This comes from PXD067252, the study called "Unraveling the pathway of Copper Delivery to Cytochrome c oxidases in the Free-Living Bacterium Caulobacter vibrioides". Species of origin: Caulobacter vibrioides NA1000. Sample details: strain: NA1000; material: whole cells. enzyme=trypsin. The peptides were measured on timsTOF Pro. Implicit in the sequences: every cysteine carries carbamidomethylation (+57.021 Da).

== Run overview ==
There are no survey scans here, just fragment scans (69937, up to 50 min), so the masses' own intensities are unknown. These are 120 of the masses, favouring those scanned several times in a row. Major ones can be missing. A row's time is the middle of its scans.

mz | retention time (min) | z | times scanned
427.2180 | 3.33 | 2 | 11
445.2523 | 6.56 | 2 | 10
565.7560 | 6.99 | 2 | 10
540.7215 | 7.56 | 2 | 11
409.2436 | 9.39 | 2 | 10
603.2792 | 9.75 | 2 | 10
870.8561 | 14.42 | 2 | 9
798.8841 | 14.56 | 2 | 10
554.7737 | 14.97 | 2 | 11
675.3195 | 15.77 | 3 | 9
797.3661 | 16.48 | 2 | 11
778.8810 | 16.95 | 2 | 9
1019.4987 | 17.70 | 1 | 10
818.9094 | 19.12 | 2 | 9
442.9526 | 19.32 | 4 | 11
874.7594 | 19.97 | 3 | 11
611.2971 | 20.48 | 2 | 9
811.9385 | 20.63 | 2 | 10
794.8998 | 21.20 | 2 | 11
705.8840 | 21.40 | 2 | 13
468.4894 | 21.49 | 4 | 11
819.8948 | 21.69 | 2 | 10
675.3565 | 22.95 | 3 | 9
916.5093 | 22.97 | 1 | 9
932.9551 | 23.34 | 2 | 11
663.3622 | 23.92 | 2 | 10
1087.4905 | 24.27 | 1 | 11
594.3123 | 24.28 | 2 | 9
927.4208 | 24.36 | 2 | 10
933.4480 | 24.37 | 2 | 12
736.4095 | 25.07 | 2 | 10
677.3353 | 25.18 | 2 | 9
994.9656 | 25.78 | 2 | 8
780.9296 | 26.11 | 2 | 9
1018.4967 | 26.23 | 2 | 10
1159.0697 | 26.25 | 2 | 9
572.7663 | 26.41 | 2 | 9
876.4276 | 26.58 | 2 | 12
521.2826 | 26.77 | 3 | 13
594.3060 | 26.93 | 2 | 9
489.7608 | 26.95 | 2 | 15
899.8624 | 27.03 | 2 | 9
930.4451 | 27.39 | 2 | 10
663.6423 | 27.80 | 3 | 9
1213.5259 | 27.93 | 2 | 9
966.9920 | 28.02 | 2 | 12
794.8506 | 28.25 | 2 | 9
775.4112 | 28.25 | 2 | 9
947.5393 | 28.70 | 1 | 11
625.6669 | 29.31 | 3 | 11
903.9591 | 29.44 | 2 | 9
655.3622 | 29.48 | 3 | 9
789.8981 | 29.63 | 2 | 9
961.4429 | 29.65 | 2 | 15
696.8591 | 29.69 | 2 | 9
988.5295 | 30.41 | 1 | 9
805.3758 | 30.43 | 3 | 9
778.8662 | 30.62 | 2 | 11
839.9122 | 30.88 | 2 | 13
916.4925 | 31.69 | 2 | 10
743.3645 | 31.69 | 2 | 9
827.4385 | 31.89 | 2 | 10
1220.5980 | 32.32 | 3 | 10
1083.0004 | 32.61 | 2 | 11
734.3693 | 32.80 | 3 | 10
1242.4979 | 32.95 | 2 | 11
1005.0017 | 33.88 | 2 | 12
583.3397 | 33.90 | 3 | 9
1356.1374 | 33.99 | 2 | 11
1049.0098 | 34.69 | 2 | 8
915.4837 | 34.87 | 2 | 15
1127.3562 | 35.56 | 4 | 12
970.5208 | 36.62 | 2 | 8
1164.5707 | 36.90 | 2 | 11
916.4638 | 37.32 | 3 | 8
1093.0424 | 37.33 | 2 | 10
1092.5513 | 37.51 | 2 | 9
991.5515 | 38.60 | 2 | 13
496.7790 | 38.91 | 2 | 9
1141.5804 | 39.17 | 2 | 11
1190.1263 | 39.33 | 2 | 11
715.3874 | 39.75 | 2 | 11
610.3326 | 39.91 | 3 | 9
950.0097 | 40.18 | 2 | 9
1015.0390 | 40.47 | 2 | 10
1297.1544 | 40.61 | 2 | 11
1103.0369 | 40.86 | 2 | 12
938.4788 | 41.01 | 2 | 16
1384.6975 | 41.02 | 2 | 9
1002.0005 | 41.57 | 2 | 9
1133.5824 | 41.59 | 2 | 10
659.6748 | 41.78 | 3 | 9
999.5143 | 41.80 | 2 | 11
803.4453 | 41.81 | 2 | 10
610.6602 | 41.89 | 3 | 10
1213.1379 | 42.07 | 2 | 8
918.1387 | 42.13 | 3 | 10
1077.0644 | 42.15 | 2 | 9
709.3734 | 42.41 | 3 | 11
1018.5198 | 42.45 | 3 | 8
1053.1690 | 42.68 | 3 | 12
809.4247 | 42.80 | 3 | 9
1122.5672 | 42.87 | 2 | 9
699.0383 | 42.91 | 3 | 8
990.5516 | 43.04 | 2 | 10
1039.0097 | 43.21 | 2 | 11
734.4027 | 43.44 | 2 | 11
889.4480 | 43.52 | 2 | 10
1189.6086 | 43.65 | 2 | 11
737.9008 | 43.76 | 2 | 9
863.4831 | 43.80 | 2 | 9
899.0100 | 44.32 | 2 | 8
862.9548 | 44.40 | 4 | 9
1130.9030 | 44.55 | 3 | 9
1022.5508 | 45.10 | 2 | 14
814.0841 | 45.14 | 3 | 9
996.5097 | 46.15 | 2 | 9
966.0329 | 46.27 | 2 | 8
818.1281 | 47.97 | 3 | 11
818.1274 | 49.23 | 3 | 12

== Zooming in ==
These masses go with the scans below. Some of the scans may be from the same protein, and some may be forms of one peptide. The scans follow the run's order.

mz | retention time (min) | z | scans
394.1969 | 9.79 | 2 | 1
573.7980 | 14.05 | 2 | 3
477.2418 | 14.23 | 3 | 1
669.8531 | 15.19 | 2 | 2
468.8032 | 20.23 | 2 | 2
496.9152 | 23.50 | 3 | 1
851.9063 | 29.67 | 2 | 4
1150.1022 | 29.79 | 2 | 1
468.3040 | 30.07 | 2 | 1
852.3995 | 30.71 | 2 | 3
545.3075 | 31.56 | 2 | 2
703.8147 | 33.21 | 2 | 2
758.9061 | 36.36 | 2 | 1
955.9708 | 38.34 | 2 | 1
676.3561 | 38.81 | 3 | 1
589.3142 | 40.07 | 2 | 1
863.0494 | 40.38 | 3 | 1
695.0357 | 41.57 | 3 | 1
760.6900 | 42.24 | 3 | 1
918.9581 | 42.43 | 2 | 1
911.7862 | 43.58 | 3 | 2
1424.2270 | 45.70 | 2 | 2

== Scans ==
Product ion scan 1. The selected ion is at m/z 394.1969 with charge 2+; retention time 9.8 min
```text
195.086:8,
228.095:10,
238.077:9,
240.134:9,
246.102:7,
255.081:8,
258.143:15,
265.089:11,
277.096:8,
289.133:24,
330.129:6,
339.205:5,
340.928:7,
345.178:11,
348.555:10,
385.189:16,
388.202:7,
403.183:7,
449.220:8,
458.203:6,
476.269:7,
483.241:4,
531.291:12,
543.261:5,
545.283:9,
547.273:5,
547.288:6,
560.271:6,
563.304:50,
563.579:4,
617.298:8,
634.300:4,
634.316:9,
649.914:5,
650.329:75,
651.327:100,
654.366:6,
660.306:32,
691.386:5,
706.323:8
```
Fragment matches: 476.269 is y4 | 563.304 is y5 | 650.329 is y6 | 289.133 is y2-NH3 | 388.202 is y3-NH3 | 545.283 is y5-H2O | 385.189 is precursor-H2O++ | 240.134 is internal SAV-H2O | 258.143 is internal SAV | 345.178 is internal SSAV
Candidates:
1) HSSAVMR (confidence 98%)

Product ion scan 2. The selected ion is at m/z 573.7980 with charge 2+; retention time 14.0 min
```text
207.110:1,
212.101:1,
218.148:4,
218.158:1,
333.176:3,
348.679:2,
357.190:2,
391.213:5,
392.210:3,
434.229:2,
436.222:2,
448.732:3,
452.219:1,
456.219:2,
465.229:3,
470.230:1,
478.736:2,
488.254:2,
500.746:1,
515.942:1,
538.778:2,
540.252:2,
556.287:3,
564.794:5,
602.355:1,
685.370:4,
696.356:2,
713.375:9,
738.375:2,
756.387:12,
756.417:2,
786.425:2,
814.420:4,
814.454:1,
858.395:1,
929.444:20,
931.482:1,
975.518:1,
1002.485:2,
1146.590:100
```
Fragment matches: 218.148 is y2 | 333.176 is y3 | 434.229 is y4 | 756.387 is y7 | 391.213 is b3 | 488.254 is b4 | 713.375 is b6 | 357.190 is b6++ | 814.420 is b7 | 929.444 is b8 | 465.229 is b8++ | 500.746 is b9++ | 738.375 is y7-H2O | 696.356 is b6-NH3 | 348.679 is b6-NH3++ | 456.219 is b8-H2O++ | 207.110 is a2 | 786.425 is a7 | 564.794 is precursor-H2O++ | 1146.590 is precursor
Candidates:
1) AYRPPQTDAK (confidence 99%)

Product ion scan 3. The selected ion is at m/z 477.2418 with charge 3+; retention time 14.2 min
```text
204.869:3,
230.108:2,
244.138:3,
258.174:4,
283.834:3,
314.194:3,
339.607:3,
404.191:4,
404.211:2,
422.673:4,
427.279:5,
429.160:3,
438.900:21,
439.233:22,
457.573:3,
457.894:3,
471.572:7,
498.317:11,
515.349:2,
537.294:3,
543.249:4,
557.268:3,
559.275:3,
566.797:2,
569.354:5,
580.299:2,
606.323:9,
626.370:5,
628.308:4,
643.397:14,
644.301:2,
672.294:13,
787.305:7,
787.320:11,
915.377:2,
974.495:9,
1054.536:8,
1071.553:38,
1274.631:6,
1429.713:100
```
Fragment matches: 258.174 is y4++ | 643.397 is y6 | 974.495 is y9 | 1071.553 is y10 | 438.900 is y12+++ | 543.249 is b5 | 672.294 is b6 | 787.320 is b7 | 422.673 is b8++ | 915.377 is b9 | 628.308 is b12++ | 314.194 is y2-NH3 | 427.279 is y3-NH3 | 498.317 is y4-NH3 | 569.354 is y5-NH3 | 626.370 is y6-NH3 | 1054.536 is y10-NH3 | 644.301 is a6 | 471.572 is precursor-NH3+++ | 1429.713 is precursor | 244.138 is internal SR | 429.160 is internal PSED | 439.233 is y12+++ isotope
Candidates:
1) DSRPSEDGAAIRR (confidence 99%)

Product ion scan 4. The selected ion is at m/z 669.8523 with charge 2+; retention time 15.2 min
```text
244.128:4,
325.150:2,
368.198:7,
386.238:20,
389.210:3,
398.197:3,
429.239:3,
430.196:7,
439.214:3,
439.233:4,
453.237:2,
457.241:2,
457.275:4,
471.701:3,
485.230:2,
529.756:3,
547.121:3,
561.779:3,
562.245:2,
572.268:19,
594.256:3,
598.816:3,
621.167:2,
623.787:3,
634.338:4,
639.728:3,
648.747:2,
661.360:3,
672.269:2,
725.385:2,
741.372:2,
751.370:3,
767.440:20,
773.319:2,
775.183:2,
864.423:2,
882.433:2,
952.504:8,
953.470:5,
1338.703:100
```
Fragment matches: 386.238 is y4 | 457.275 is y5 | 767.440 is y9 | 598.816 is y13++ | 634.338 is y14++ | 457.241 is b5 | 572.268 is b6 | 882.433 is b10 | 953.470 is b11 | 368.198 is b4-H2O | 439.233 is b5-H2O | 864.423 is b10-H2O | 1338.703 is precursor | 430.196 is internal DKAD
Candidates:
1) AADKADPAAAAPAAK (confidence 90%)

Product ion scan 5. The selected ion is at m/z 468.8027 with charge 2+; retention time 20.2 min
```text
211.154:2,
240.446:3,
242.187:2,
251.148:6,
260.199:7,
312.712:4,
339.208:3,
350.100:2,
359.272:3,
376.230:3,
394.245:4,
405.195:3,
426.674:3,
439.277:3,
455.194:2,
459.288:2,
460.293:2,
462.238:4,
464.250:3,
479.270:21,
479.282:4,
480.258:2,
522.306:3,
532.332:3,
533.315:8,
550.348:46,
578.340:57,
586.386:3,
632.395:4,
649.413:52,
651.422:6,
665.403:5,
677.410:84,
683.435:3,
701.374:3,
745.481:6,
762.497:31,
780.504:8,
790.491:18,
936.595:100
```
Fragment matches: 260.199 is y2 | 359.272 is y3 | 586.386 is y6 | 683.435 is y7 | 780.504 is y8 | 479.270 is b5 | 578.340 is b6 | 677.410 is b7 | 339.208 is b7++ | 790.491 is b8 | 242.187 is y2-H2O | 462.238 is b5-NH3 | 550.348 is a6 | 649.413 is a7 | 762.497 is a8 | 460.293 is precursor-NH3++ | 936.595 is precursor
Candidates:
1) RPPGAVVLK (confidence 99%)

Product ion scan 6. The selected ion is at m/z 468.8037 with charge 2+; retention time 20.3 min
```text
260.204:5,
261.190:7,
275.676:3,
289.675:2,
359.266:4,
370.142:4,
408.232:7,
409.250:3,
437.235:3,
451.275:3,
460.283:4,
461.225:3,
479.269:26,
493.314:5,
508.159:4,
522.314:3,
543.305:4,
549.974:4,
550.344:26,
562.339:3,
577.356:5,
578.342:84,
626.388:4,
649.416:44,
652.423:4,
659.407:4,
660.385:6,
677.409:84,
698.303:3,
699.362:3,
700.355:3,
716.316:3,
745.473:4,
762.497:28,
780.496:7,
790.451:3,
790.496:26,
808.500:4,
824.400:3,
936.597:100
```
Same precursor as scan 5 and at about the same time. Recurring here: scan 5's b5, b6, b7, b8, y3 and y8.
Fragment matches: 359.266 is y3 | 780.496 is y8 | 408.232 is b4 | 479.269 is b5 | 578.342 is b6 | 289.675 is b6++ | 677.409 is b7 | 790.496 is b8 | 659.407 is b7-H2O | 660.385 is b7-NH3 | 451.275 is a5 | 550.344 is a6 | 649.416 is a7 | 762.497 is a8 | 460.283 is precursor-NH3++ | 936.597 is precursor
Candidates:
1) RPPGAVVLK (confidence 99%)

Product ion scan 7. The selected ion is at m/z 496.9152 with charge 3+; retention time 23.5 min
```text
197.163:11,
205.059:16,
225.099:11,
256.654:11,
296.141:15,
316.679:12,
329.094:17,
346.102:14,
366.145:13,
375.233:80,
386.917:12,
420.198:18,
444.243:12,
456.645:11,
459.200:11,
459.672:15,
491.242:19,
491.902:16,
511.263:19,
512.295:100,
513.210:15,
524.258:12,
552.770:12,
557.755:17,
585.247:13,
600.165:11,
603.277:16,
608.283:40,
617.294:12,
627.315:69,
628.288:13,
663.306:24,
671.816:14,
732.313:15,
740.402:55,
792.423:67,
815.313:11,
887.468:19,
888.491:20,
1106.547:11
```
Fragment matches: 375.233 is y3 | 512.295 is y4 | 256.654 is y4++ | 627.315 is y5 | 740.402 is y6 | 887.468 is y7 | 444.243 is y7++ | 524.258 is y8++ | 552.770 is y9++ | 557.755 is b9++ | 608.283 is y10-NH3++ | 671.816 is y11-H2O++ | 585.247 is b5-NH3 | 732.313 is b6-NH3 | 491.242 is precursor-NH3+++ | 225.099 is internal HS
Candidates:
1) KQQGCFLDHSIR (confidence 99%)

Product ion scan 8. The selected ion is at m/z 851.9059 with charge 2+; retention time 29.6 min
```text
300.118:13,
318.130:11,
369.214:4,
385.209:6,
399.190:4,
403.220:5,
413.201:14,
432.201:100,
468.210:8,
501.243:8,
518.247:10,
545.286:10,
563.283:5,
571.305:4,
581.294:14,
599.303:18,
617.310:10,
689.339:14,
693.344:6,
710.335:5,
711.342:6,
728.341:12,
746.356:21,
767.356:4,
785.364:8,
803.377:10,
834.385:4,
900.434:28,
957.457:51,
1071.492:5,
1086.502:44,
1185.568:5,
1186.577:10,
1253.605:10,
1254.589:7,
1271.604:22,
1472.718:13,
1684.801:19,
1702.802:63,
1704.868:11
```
Fragment matches: 432.201 is y3 | 545.286 is y4 | 689.339 is y6 | 957.457 is y9 | 1086.502 is y10 | 1185.568 is y11 | 693.344 is y13++ | 1472.718 is y14 | 318.130 is b3 | 518.247 is b5 | 617.310 is b6 | 746.356 is b7 | 803.377 is b8 | 900.434 is b9 | 1071.492 is b11 | 1271.604 is b13 | 300.118 is b3-H2O | 413.201 is b4-H2O | 599.303 is b6-H2O | 728.341 is b7-H2O | 785.364 is b8-H2O | 1253.605 is b13-H2O | 1254.589 is b13-NH3 | 1702.802 is precursor
Candidates:
1) TESLSVEGPNGSIPCR (confidence 99%)

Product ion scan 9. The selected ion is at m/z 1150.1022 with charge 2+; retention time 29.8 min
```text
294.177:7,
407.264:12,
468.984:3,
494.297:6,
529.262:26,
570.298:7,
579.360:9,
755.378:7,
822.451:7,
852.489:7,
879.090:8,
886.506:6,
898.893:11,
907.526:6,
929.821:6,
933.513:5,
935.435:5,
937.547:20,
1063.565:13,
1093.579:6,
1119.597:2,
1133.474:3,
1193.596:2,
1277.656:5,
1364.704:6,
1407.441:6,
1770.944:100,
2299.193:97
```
Fragment matches: none made
Candidates: not identified

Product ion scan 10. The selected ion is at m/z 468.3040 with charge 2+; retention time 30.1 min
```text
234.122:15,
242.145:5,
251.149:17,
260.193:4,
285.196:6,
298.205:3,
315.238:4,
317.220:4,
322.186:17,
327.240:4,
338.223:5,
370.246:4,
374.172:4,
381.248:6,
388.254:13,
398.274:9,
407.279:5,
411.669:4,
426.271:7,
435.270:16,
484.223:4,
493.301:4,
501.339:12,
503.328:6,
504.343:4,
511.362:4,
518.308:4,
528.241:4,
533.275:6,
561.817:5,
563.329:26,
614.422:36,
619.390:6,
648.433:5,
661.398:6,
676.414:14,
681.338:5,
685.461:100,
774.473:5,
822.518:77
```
Fragment matches: 260.193 is y2 | 317.220 is y3 | 388.254 is y4 | 501.339 is y5 | 614.422 is y6 | 685.461 is y7 | 822.518 is y8 | 251.149 is b2 | 322.186 is b3 | 435.270 is b4 | 619.390 is b6 | 676.414 is b7 | 370.246 is y4-H2O
Candidates:
1) LHAIIAGLK (confidence 99%)

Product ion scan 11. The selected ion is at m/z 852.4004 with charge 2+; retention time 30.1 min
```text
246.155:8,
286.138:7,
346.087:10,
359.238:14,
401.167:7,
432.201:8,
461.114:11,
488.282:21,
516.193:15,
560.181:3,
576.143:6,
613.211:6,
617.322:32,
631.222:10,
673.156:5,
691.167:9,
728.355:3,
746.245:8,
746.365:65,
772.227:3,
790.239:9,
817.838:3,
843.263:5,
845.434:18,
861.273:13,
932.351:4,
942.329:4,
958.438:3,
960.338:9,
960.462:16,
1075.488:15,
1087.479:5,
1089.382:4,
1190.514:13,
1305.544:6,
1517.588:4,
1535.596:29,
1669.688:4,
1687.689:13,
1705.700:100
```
Fragment matches: 432.201 is y3 | 958.438 is y9 | 1087.479 is y10 | 286.138 is internal VEG
Candidates:
1) TESLSVEGPN(+0.98)GSIPCR (confidence 50%)
2) other (confidence 50%)

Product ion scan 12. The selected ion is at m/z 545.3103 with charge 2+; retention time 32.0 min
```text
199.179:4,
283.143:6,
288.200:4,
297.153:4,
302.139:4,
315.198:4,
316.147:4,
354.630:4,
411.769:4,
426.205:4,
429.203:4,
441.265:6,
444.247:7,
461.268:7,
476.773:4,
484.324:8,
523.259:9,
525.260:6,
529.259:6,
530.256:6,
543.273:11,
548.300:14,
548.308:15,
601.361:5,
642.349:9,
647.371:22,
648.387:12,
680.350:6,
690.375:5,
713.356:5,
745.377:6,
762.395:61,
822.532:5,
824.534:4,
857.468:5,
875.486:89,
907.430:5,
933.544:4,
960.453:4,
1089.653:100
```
Fragment matches: 461.268 is y4 | 548.300 is y5 | 647.371 is y6 | 762.395 is y7 | 875.486 is y8 | 315.198 is y3-H2O | 444.247 is y4-NH3 | 745.377 is y7-NH3 | 857.468 is y8-H2O | 441.265 is internal LLDV
Candidates:
1) TLLDVSQVSK (confidence 99%)

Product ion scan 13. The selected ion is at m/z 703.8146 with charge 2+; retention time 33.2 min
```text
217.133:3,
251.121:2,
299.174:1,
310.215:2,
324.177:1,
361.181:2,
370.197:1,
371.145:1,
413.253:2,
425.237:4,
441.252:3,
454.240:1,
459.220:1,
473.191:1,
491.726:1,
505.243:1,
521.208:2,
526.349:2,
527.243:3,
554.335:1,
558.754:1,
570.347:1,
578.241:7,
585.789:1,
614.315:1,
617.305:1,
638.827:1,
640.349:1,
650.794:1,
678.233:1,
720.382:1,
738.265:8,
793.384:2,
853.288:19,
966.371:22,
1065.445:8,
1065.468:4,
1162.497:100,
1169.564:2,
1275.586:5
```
Fragment matches: 361.181 is y3 | 521.208 is y4 | 578.241 is y5 | 738.265 is y6 | 853.288 is y7 | 966.371 is y8 | 1065.445 is y9 | 1162.497 is y10 | 1275.586 is y11 | 441.252 is b4 | 554.335 is b5 | 324.177 is b3-H2O | 217.133 is a2 | 425.237 is internal PVID
Candidates:
1) MLPVIDCGCGER (confidence 98%)

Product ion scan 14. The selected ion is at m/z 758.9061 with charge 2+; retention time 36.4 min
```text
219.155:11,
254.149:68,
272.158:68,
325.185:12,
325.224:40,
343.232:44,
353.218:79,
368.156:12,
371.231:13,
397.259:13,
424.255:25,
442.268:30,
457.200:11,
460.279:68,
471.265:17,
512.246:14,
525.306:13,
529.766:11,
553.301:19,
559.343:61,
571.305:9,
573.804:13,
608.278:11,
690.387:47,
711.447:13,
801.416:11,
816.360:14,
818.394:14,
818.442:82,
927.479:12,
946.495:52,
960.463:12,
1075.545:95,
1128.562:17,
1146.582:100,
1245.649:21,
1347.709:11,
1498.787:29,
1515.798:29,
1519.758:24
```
Fragment matches: 460.279 is y4 | 559.343 is y5 | 690.387 is y6 | 818.442 is y7 | 946.495 is y8 | 1075.545 is y9 | 1146.582 is y10 | 573.804 is y10++ | 1245.649 is y11 | 272.158 is b3 | 371.231 is b4 | 442.268 is b5 | 571.305 is b6 | 801.416 is y7-NH3 | 529.766 is y9-NH3++ | 1128.562 is y10-H2O | 254.149 is b3-H2O | 353.218 is b4-H2O | 424.255 is b5-H2O | 553.301 is b6-H2O | 343.232 is a4 | 457.200 is internal AEQQ
Candidates:
1) GLTVAEQQMVEIAK (confidence 99%)

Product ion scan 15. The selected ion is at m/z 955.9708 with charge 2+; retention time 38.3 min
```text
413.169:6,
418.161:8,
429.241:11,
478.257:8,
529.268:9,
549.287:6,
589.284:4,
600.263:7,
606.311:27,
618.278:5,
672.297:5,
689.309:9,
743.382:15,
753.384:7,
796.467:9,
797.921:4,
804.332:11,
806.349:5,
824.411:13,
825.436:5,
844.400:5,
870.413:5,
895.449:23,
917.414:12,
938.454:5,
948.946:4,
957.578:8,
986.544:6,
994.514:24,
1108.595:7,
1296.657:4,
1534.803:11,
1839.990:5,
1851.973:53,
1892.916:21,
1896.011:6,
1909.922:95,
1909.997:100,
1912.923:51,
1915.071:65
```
Fragment matches: 478.257 is y4 | 549.287 is y5 | 606.311 is y6 | 753.384 is y7 | 824.411 is y8 | 895.449 is y9 | 994.514 is y10 | 618.278 is b6 | 689.309 is b7 | 804.332 is b8 | 917.414 is b9 | 589.284 is y6-NH3 | 600.263 is b6-H2O
Candidates:
1) TVNTSDADIVAAFGATETK (confidence 99%)

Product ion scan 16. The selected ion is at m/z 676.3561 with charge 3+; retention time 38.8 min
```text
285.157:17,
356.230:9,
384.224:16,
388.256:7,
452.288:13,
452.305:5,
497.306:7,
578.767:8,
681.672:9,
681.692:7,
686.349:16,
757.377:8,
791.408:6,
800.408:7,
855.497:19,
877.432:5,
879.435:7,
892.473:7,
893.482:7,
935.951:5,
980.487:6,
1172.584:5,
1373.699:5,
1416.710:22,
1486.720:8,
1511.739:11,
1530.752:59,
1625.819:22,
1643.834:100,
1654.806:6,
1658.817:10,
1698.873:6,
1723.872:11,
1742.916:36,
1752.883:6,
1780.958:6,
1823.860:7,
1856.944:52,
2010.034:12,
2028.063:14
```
Fragment matches: none made
Candidates: unassigned

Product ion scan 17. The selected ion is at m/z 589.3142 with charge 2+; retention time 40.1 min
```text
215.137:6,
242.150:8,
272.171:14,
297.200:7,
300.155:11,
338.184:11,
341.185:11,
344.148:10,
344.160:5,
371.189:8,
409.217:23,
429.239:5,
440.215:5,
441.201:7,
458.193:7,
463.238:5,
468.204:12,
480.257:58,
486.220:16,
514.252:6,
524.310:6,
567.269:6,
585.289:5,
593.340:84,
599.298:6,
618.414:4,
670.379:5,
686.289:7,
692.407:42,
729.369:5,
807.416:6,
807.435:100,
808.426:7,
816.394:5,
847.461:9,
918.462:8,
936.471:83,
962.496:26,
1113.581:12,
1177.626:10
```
Fragment matches: 338.184 is y2 | 409.217 is y3 | 480.257 is y4 | 593.340 is y5 | 692.407 is y6 | 807.435 is y7 | 936.471 is y8 | 242.150 is b3 | 371.189 is b4 | 486.220 is b5 | 585.289 is b6 | 918.462 is y8-H2O | 468.204 is b5-H2O | 567.269 is b6-H2O | 1177.626 is precursor | 300.155 is internal GLE
Candidates:
1) AGLEDVLAAYR (confidence 99%)

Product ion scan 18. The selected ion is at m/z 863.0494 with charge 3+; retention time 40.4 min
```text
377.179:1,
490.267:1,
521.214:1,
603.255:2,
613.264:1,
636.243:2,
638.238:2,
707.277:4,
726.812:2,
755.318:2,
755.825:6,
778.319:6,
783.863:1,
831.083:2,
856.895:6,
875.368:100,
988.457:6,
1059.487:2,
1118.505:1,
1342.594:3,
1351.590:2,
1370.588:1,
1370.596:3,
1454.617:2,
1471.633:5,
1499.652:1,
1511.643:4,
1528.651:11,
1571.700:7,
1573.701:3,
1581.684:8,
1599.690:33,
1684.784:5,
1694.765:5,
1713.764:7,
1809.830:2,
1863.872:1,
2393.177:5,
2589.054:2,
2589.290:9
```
Fragment matches: 521.214 is y4 | 636.243 is y5 | 707.277 is y6 | 778.319 is y7 | 875.368 is y8 | 988.457 is y9 | 1059.487 is y10 | 1370.588 is b12 | 1471.633 is b13 | 1528.651 is b14 | 1599.690 is b15 | 856.895 is b16++ | 1809.830 is b17 | 603.255 is b11-H2O++ | 755.825 is b14-H2O++ | 1581.684 is b15-H2O | 1694.765 is b16-H2O | 1342.594 is a12 | 1571.700 is a15 | 377.179 is internal GFTA
Candidates:
1) CYDSLAHGFTAFTGAIPAADDACR (confidence 90%)

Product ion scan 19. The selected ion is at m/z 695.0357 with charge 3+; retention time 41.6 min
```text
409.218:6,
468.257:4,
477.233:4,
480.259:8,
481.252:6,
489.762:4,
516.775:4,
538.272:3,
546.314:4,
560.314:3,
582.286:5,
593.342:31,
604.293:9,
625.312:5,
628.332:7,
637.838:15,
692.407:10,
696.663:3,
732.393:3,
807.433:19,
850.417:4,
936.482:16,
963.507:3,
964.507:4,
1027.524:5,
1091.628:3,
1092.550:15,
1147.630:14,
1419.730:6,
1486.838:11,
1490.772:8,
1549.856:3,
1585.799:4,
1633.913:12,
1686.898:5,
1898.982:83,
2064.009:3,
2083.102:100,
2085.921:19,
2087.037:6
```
Relative to scan 17, this peptide measures about 905.47 Da heavier. The peaks in common include scan 17's y3, y4, y5, y6, y7 and y8. Shifted by that mass: that scan's b3 to 1147.630 (b11 here), b6 to 1490.772 (b14 here).
Fragment matches: 409.218 is y3 | 480.259 is y4 | 593.342 is y5 | 692.407 is y6 | 807.433 is y7 | 936.482 is y8 | 637.838 is y12++ | 1549.856 is y14 | 1686.898 is y15 | 1898.982 is y17 | 1147.630 is b11 | 1490.772 is b14 | 516.775 is y9-NH3++ | 2083.102 is precursor | 625.312 is internal PDHKF
Candidates:
1) LAPDHKFPAGLEDVLAAYR (confidence 99%)

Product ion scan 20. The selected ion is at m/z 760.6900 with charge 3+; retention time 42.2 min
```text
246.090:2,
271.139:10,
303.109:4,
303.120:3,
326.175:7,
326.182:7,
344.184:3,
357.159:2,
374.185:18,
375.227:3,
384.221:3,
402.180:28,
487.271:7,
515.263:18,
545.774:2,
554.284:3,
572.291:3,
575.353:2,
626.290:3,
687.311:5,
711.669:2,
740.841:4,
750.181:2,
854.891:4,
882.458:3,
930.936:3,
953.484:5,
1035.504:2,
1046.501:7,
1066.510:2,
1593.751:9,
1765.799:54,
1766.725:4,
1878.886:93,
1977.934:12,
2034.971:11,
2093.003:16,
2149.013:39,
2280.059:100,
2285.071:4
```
Fragment matches: 575.353 is y5 | 882.458 is y7 | 953.484 is y8 | 545.774 is y9++ | 740.841 is y12++ | 1593.751 is y13 | 854.891 is y14++ | 1765.799 is y15 | 1878.886 is y16 | 1977.934 is y17 | 2034.971 is y18 | 1046.501 is y19++ | 2149.013 is y20 | 246.090 is b3 | 303.109 is b4 | 402.180 is b5 | 515.263 is b6 | 572.291 is b7 | 687.311 is b8 | 930.936 is y16-H2O++ | 1066.510 is y20-NH3++ | 374.185 is a5 | 487.271 is a6 | 2280.059 is precursor | 271.139 is internal GGGV | 344.184 is internal LET
Candidates:
1) MGGGVIGDLETCHAFCSILSR (confidence 99%)

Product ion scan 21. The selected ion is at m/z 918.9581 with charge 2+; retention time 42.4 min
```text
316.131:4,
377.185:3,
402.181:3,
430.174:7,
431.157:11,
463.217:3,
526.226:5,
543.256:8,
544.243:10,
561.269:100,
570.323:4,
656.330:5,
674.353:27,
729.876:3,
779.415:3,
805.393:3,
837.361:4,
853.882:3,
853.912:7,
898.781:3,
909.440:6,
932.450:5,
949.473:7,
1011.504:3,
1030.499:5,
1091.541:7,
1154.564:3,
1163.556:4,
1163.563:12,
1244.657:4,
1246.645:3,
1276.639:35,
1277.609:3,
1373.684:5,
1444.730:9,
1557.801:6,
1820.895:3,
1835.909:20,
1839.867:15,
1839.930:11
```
Fragment matches: 377.185 is y3 | 561.269 is y5 | 674.353 is y6 | 805.393 is y14++ | 570.323 is b5 | 1163.556 is b10 | 1276.639 is b11 | 1373.684 is b12 | 543.256 is y5-H2O | 544.243 is y5-NH3 | 316.131 is internal PSM | 430.174 is internal PSMN
Candidates:
1) INVKDDYTDVLPSMNL (confidence 90%)

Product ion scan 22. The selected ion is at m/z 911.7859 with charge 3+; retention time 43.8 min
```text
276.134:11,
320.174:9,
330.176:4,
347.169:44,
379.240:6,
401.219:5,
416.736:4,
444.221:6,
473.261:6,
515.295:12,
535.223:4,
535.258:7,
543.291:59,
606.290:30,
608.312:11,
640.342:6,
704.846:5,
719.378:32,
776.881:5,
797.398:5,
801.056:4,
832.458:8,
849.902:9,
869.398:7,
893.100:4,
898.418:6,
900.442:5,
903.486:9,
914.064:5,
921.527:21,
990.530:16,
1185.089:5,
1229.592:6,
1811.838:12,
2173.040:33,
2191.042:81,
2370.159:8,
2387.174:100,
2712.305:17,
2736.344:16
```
Fragment matches: 535.258 is y4 | 606.290 is y5 | 719.378 is y6 | 832.458 is y7 | 416.736 is y7++ | 903.486 is y8 | 990.530 is y9 | 849.902 is y16++ | 2191.042 is y22 | 2387.174 is y24 | 1229.592 is y25++ | 276.134 is b3 | 347.169 is b4 | 444.221 is b5 | 543.291 is b6 | 640.342 is b7 | 921.527 is b10 | 869.398 is y17-H2O++ | 898.418 is y18-NH3++ | 2173.040 is y22-H2O | 2370.159 is y24-NH3 | 1185.089 is y24-H2O++ | 515.295 is a6
Candidates:
1) FGAAPVPPAIGGDSMGGNFSAIIAQEMK (confidence 90%)

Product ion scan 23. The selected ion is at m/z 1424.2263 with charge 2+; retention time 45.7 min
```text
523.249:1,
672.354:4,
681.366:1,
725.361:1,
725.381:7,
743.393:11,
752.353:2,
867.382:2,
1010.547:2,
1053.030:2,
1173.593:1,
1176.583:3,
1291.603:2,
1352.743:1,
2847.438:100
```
Fragment matches: 752.353 is y7 | 867.382 is y8 | 1176.583 is y11 | 1291.603 is y12 | 1053.030 is y21++ | 1173.593 is y24++ | 672.354 is b7 | 743.393 is b8 | 1010.547 is b11 | 1352.743 is b15 | 725.381 is b8-H2O | 2847.438 is precursor
Candidates:
1) TADLTGLAPAVVATAGFDPLVDQGEGYAK (confidence 90%)

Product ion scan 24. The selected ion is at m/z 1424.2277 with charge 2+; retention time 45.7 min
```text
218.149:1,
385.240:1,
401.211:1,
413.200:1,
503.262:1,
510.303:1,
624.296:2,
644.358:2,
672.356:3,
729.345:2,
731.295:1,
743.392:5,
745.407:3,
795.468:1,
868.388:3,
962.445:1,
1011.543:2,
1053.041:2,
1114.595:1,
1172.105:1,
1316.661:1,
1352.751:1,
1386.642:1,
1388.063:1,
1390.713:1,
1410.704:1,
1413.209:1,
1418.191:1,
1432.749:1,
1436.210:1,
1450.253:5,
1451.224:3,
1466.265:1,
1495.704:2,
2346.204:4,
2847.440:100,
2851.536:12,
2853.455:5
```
The same precursor as scan 23 and at about the same time. The peaks in common include that scan's b7, b8, b15 and y21++.
Fragment matches: 218.149 is y2 | 624.296 is y6 | 1495.704 is y14 | 1053.041 is y21++ | 2346.204 is y24 | 401.211 is b4 | 672.356 is b7 | 743.392 is b8 | 1352.751 is b15 | 644.358 is a7 | 2847.440 is precursor
Candidates:
1) TADLTGLAPAVVATAGFDPLVDQGEGYAK (confidence 90%)

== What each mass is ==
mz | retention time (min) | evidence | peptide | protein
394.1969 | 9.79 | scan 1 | HSSAVMR | flaF
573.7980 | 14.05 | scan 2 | AYRPPQTDAK | Acetyl esterase (A0A0H3C6L6)
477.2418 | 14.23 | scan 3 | DSRPSEDGAAIRR | nrdR
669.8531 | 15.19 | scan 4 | AADKADPAAAAPAAK | ABC transporter substrate-binding protein (A0A0H3C925)
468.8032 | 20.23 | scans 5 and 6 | RPPGAVVLK | iatA
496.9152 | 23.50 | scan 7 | KQQGCFLDHSIR | iatA
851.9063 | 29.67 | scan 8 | TESLSVEGPNGSIPCR | Acetyl esterase (A0A0H3C6L6)
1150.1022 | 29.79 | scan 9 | unlabelled | -
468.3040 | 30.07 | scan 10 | LHAIIAGLK | iatA
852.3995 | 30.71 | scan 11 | TESLSVEGPN(+0.98)GSIPCR (only a guess) | Acetyl esterase (A0A0H3C6L6), if the peptide is right
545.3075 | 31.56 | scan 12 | TLLDVSQVSK | iatA
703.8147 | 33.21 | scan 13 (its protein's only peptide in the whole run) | MLPVIDCGCGER | Uncharacterized protein (A0A0H3CCB3) (rests on one peptide)
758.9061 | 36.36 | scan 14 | GLTVAEQQMVEIAK | iatA
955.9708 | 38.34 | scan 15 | TVNTSDADIVAAFGATETK | ABC transporter substrate-binding protein (A0A0H3C925)
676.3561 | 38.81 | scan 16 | unlabelled | -
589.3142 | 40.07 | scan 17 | AGLEDVLAAYR | Acetyl esterase (A0A0H3C6L6)
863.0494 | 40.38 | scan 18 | CYDSLAHGFTAFTGAIPAADDACR | Acetyl esterase (A0A0H3C6L6)
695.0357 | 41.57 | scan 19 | LAPDHKFPAGLEDVLAAYR | Acetyl esterase (A0A0H3C6L6)
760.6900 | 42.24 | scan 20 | MGGGVIGDLETCHAFCSILSR | Acetyl esterase (A0A0H3C6L6)
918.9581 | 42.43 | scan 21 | INVKDDYTDVLPSMNL | TonB-dependent receptor (A0A0H3CAE7)
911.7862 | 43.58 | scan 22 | FGAAPVPPAIGGDSMGGNFSAIIAQEMK | Acetyl esterase (A0A0H3C6L6)
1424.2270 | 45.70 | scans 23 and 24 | TADLTGLAPAVVATAGFDPLVDQGEGYAK | Acetyl esterase (A0A0H3C6L6)

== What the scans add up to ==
- Scans 2, 8, 17, 18, 19, 20, 22, 23 and 24: 8 peptides of Acetyl esterase (CCNA_00810, A0A0H3C6L6). These scans cover residues 116-141, 150-170, 183-201, 210-237, 301-329 and 342-365 of its 380 residues. Scan 11 may belong here too.
- Scans 4 and 15: 2 peptides of ABC transporter substrate-binding protein (CCNA_01909, A0A0H3C925). These scans cover residues 28-42 and 178-196 of its 369 residues.
- Scans 5, 6, 7, 10, 12 and 14: 5 peptides of Inositol transport ATP-binding protein IatA (iatA, A0A0H3C4W6). These scans cover residues 2-11, 140-153, 179-187, 250-258 and 344-355 of its 515 residues.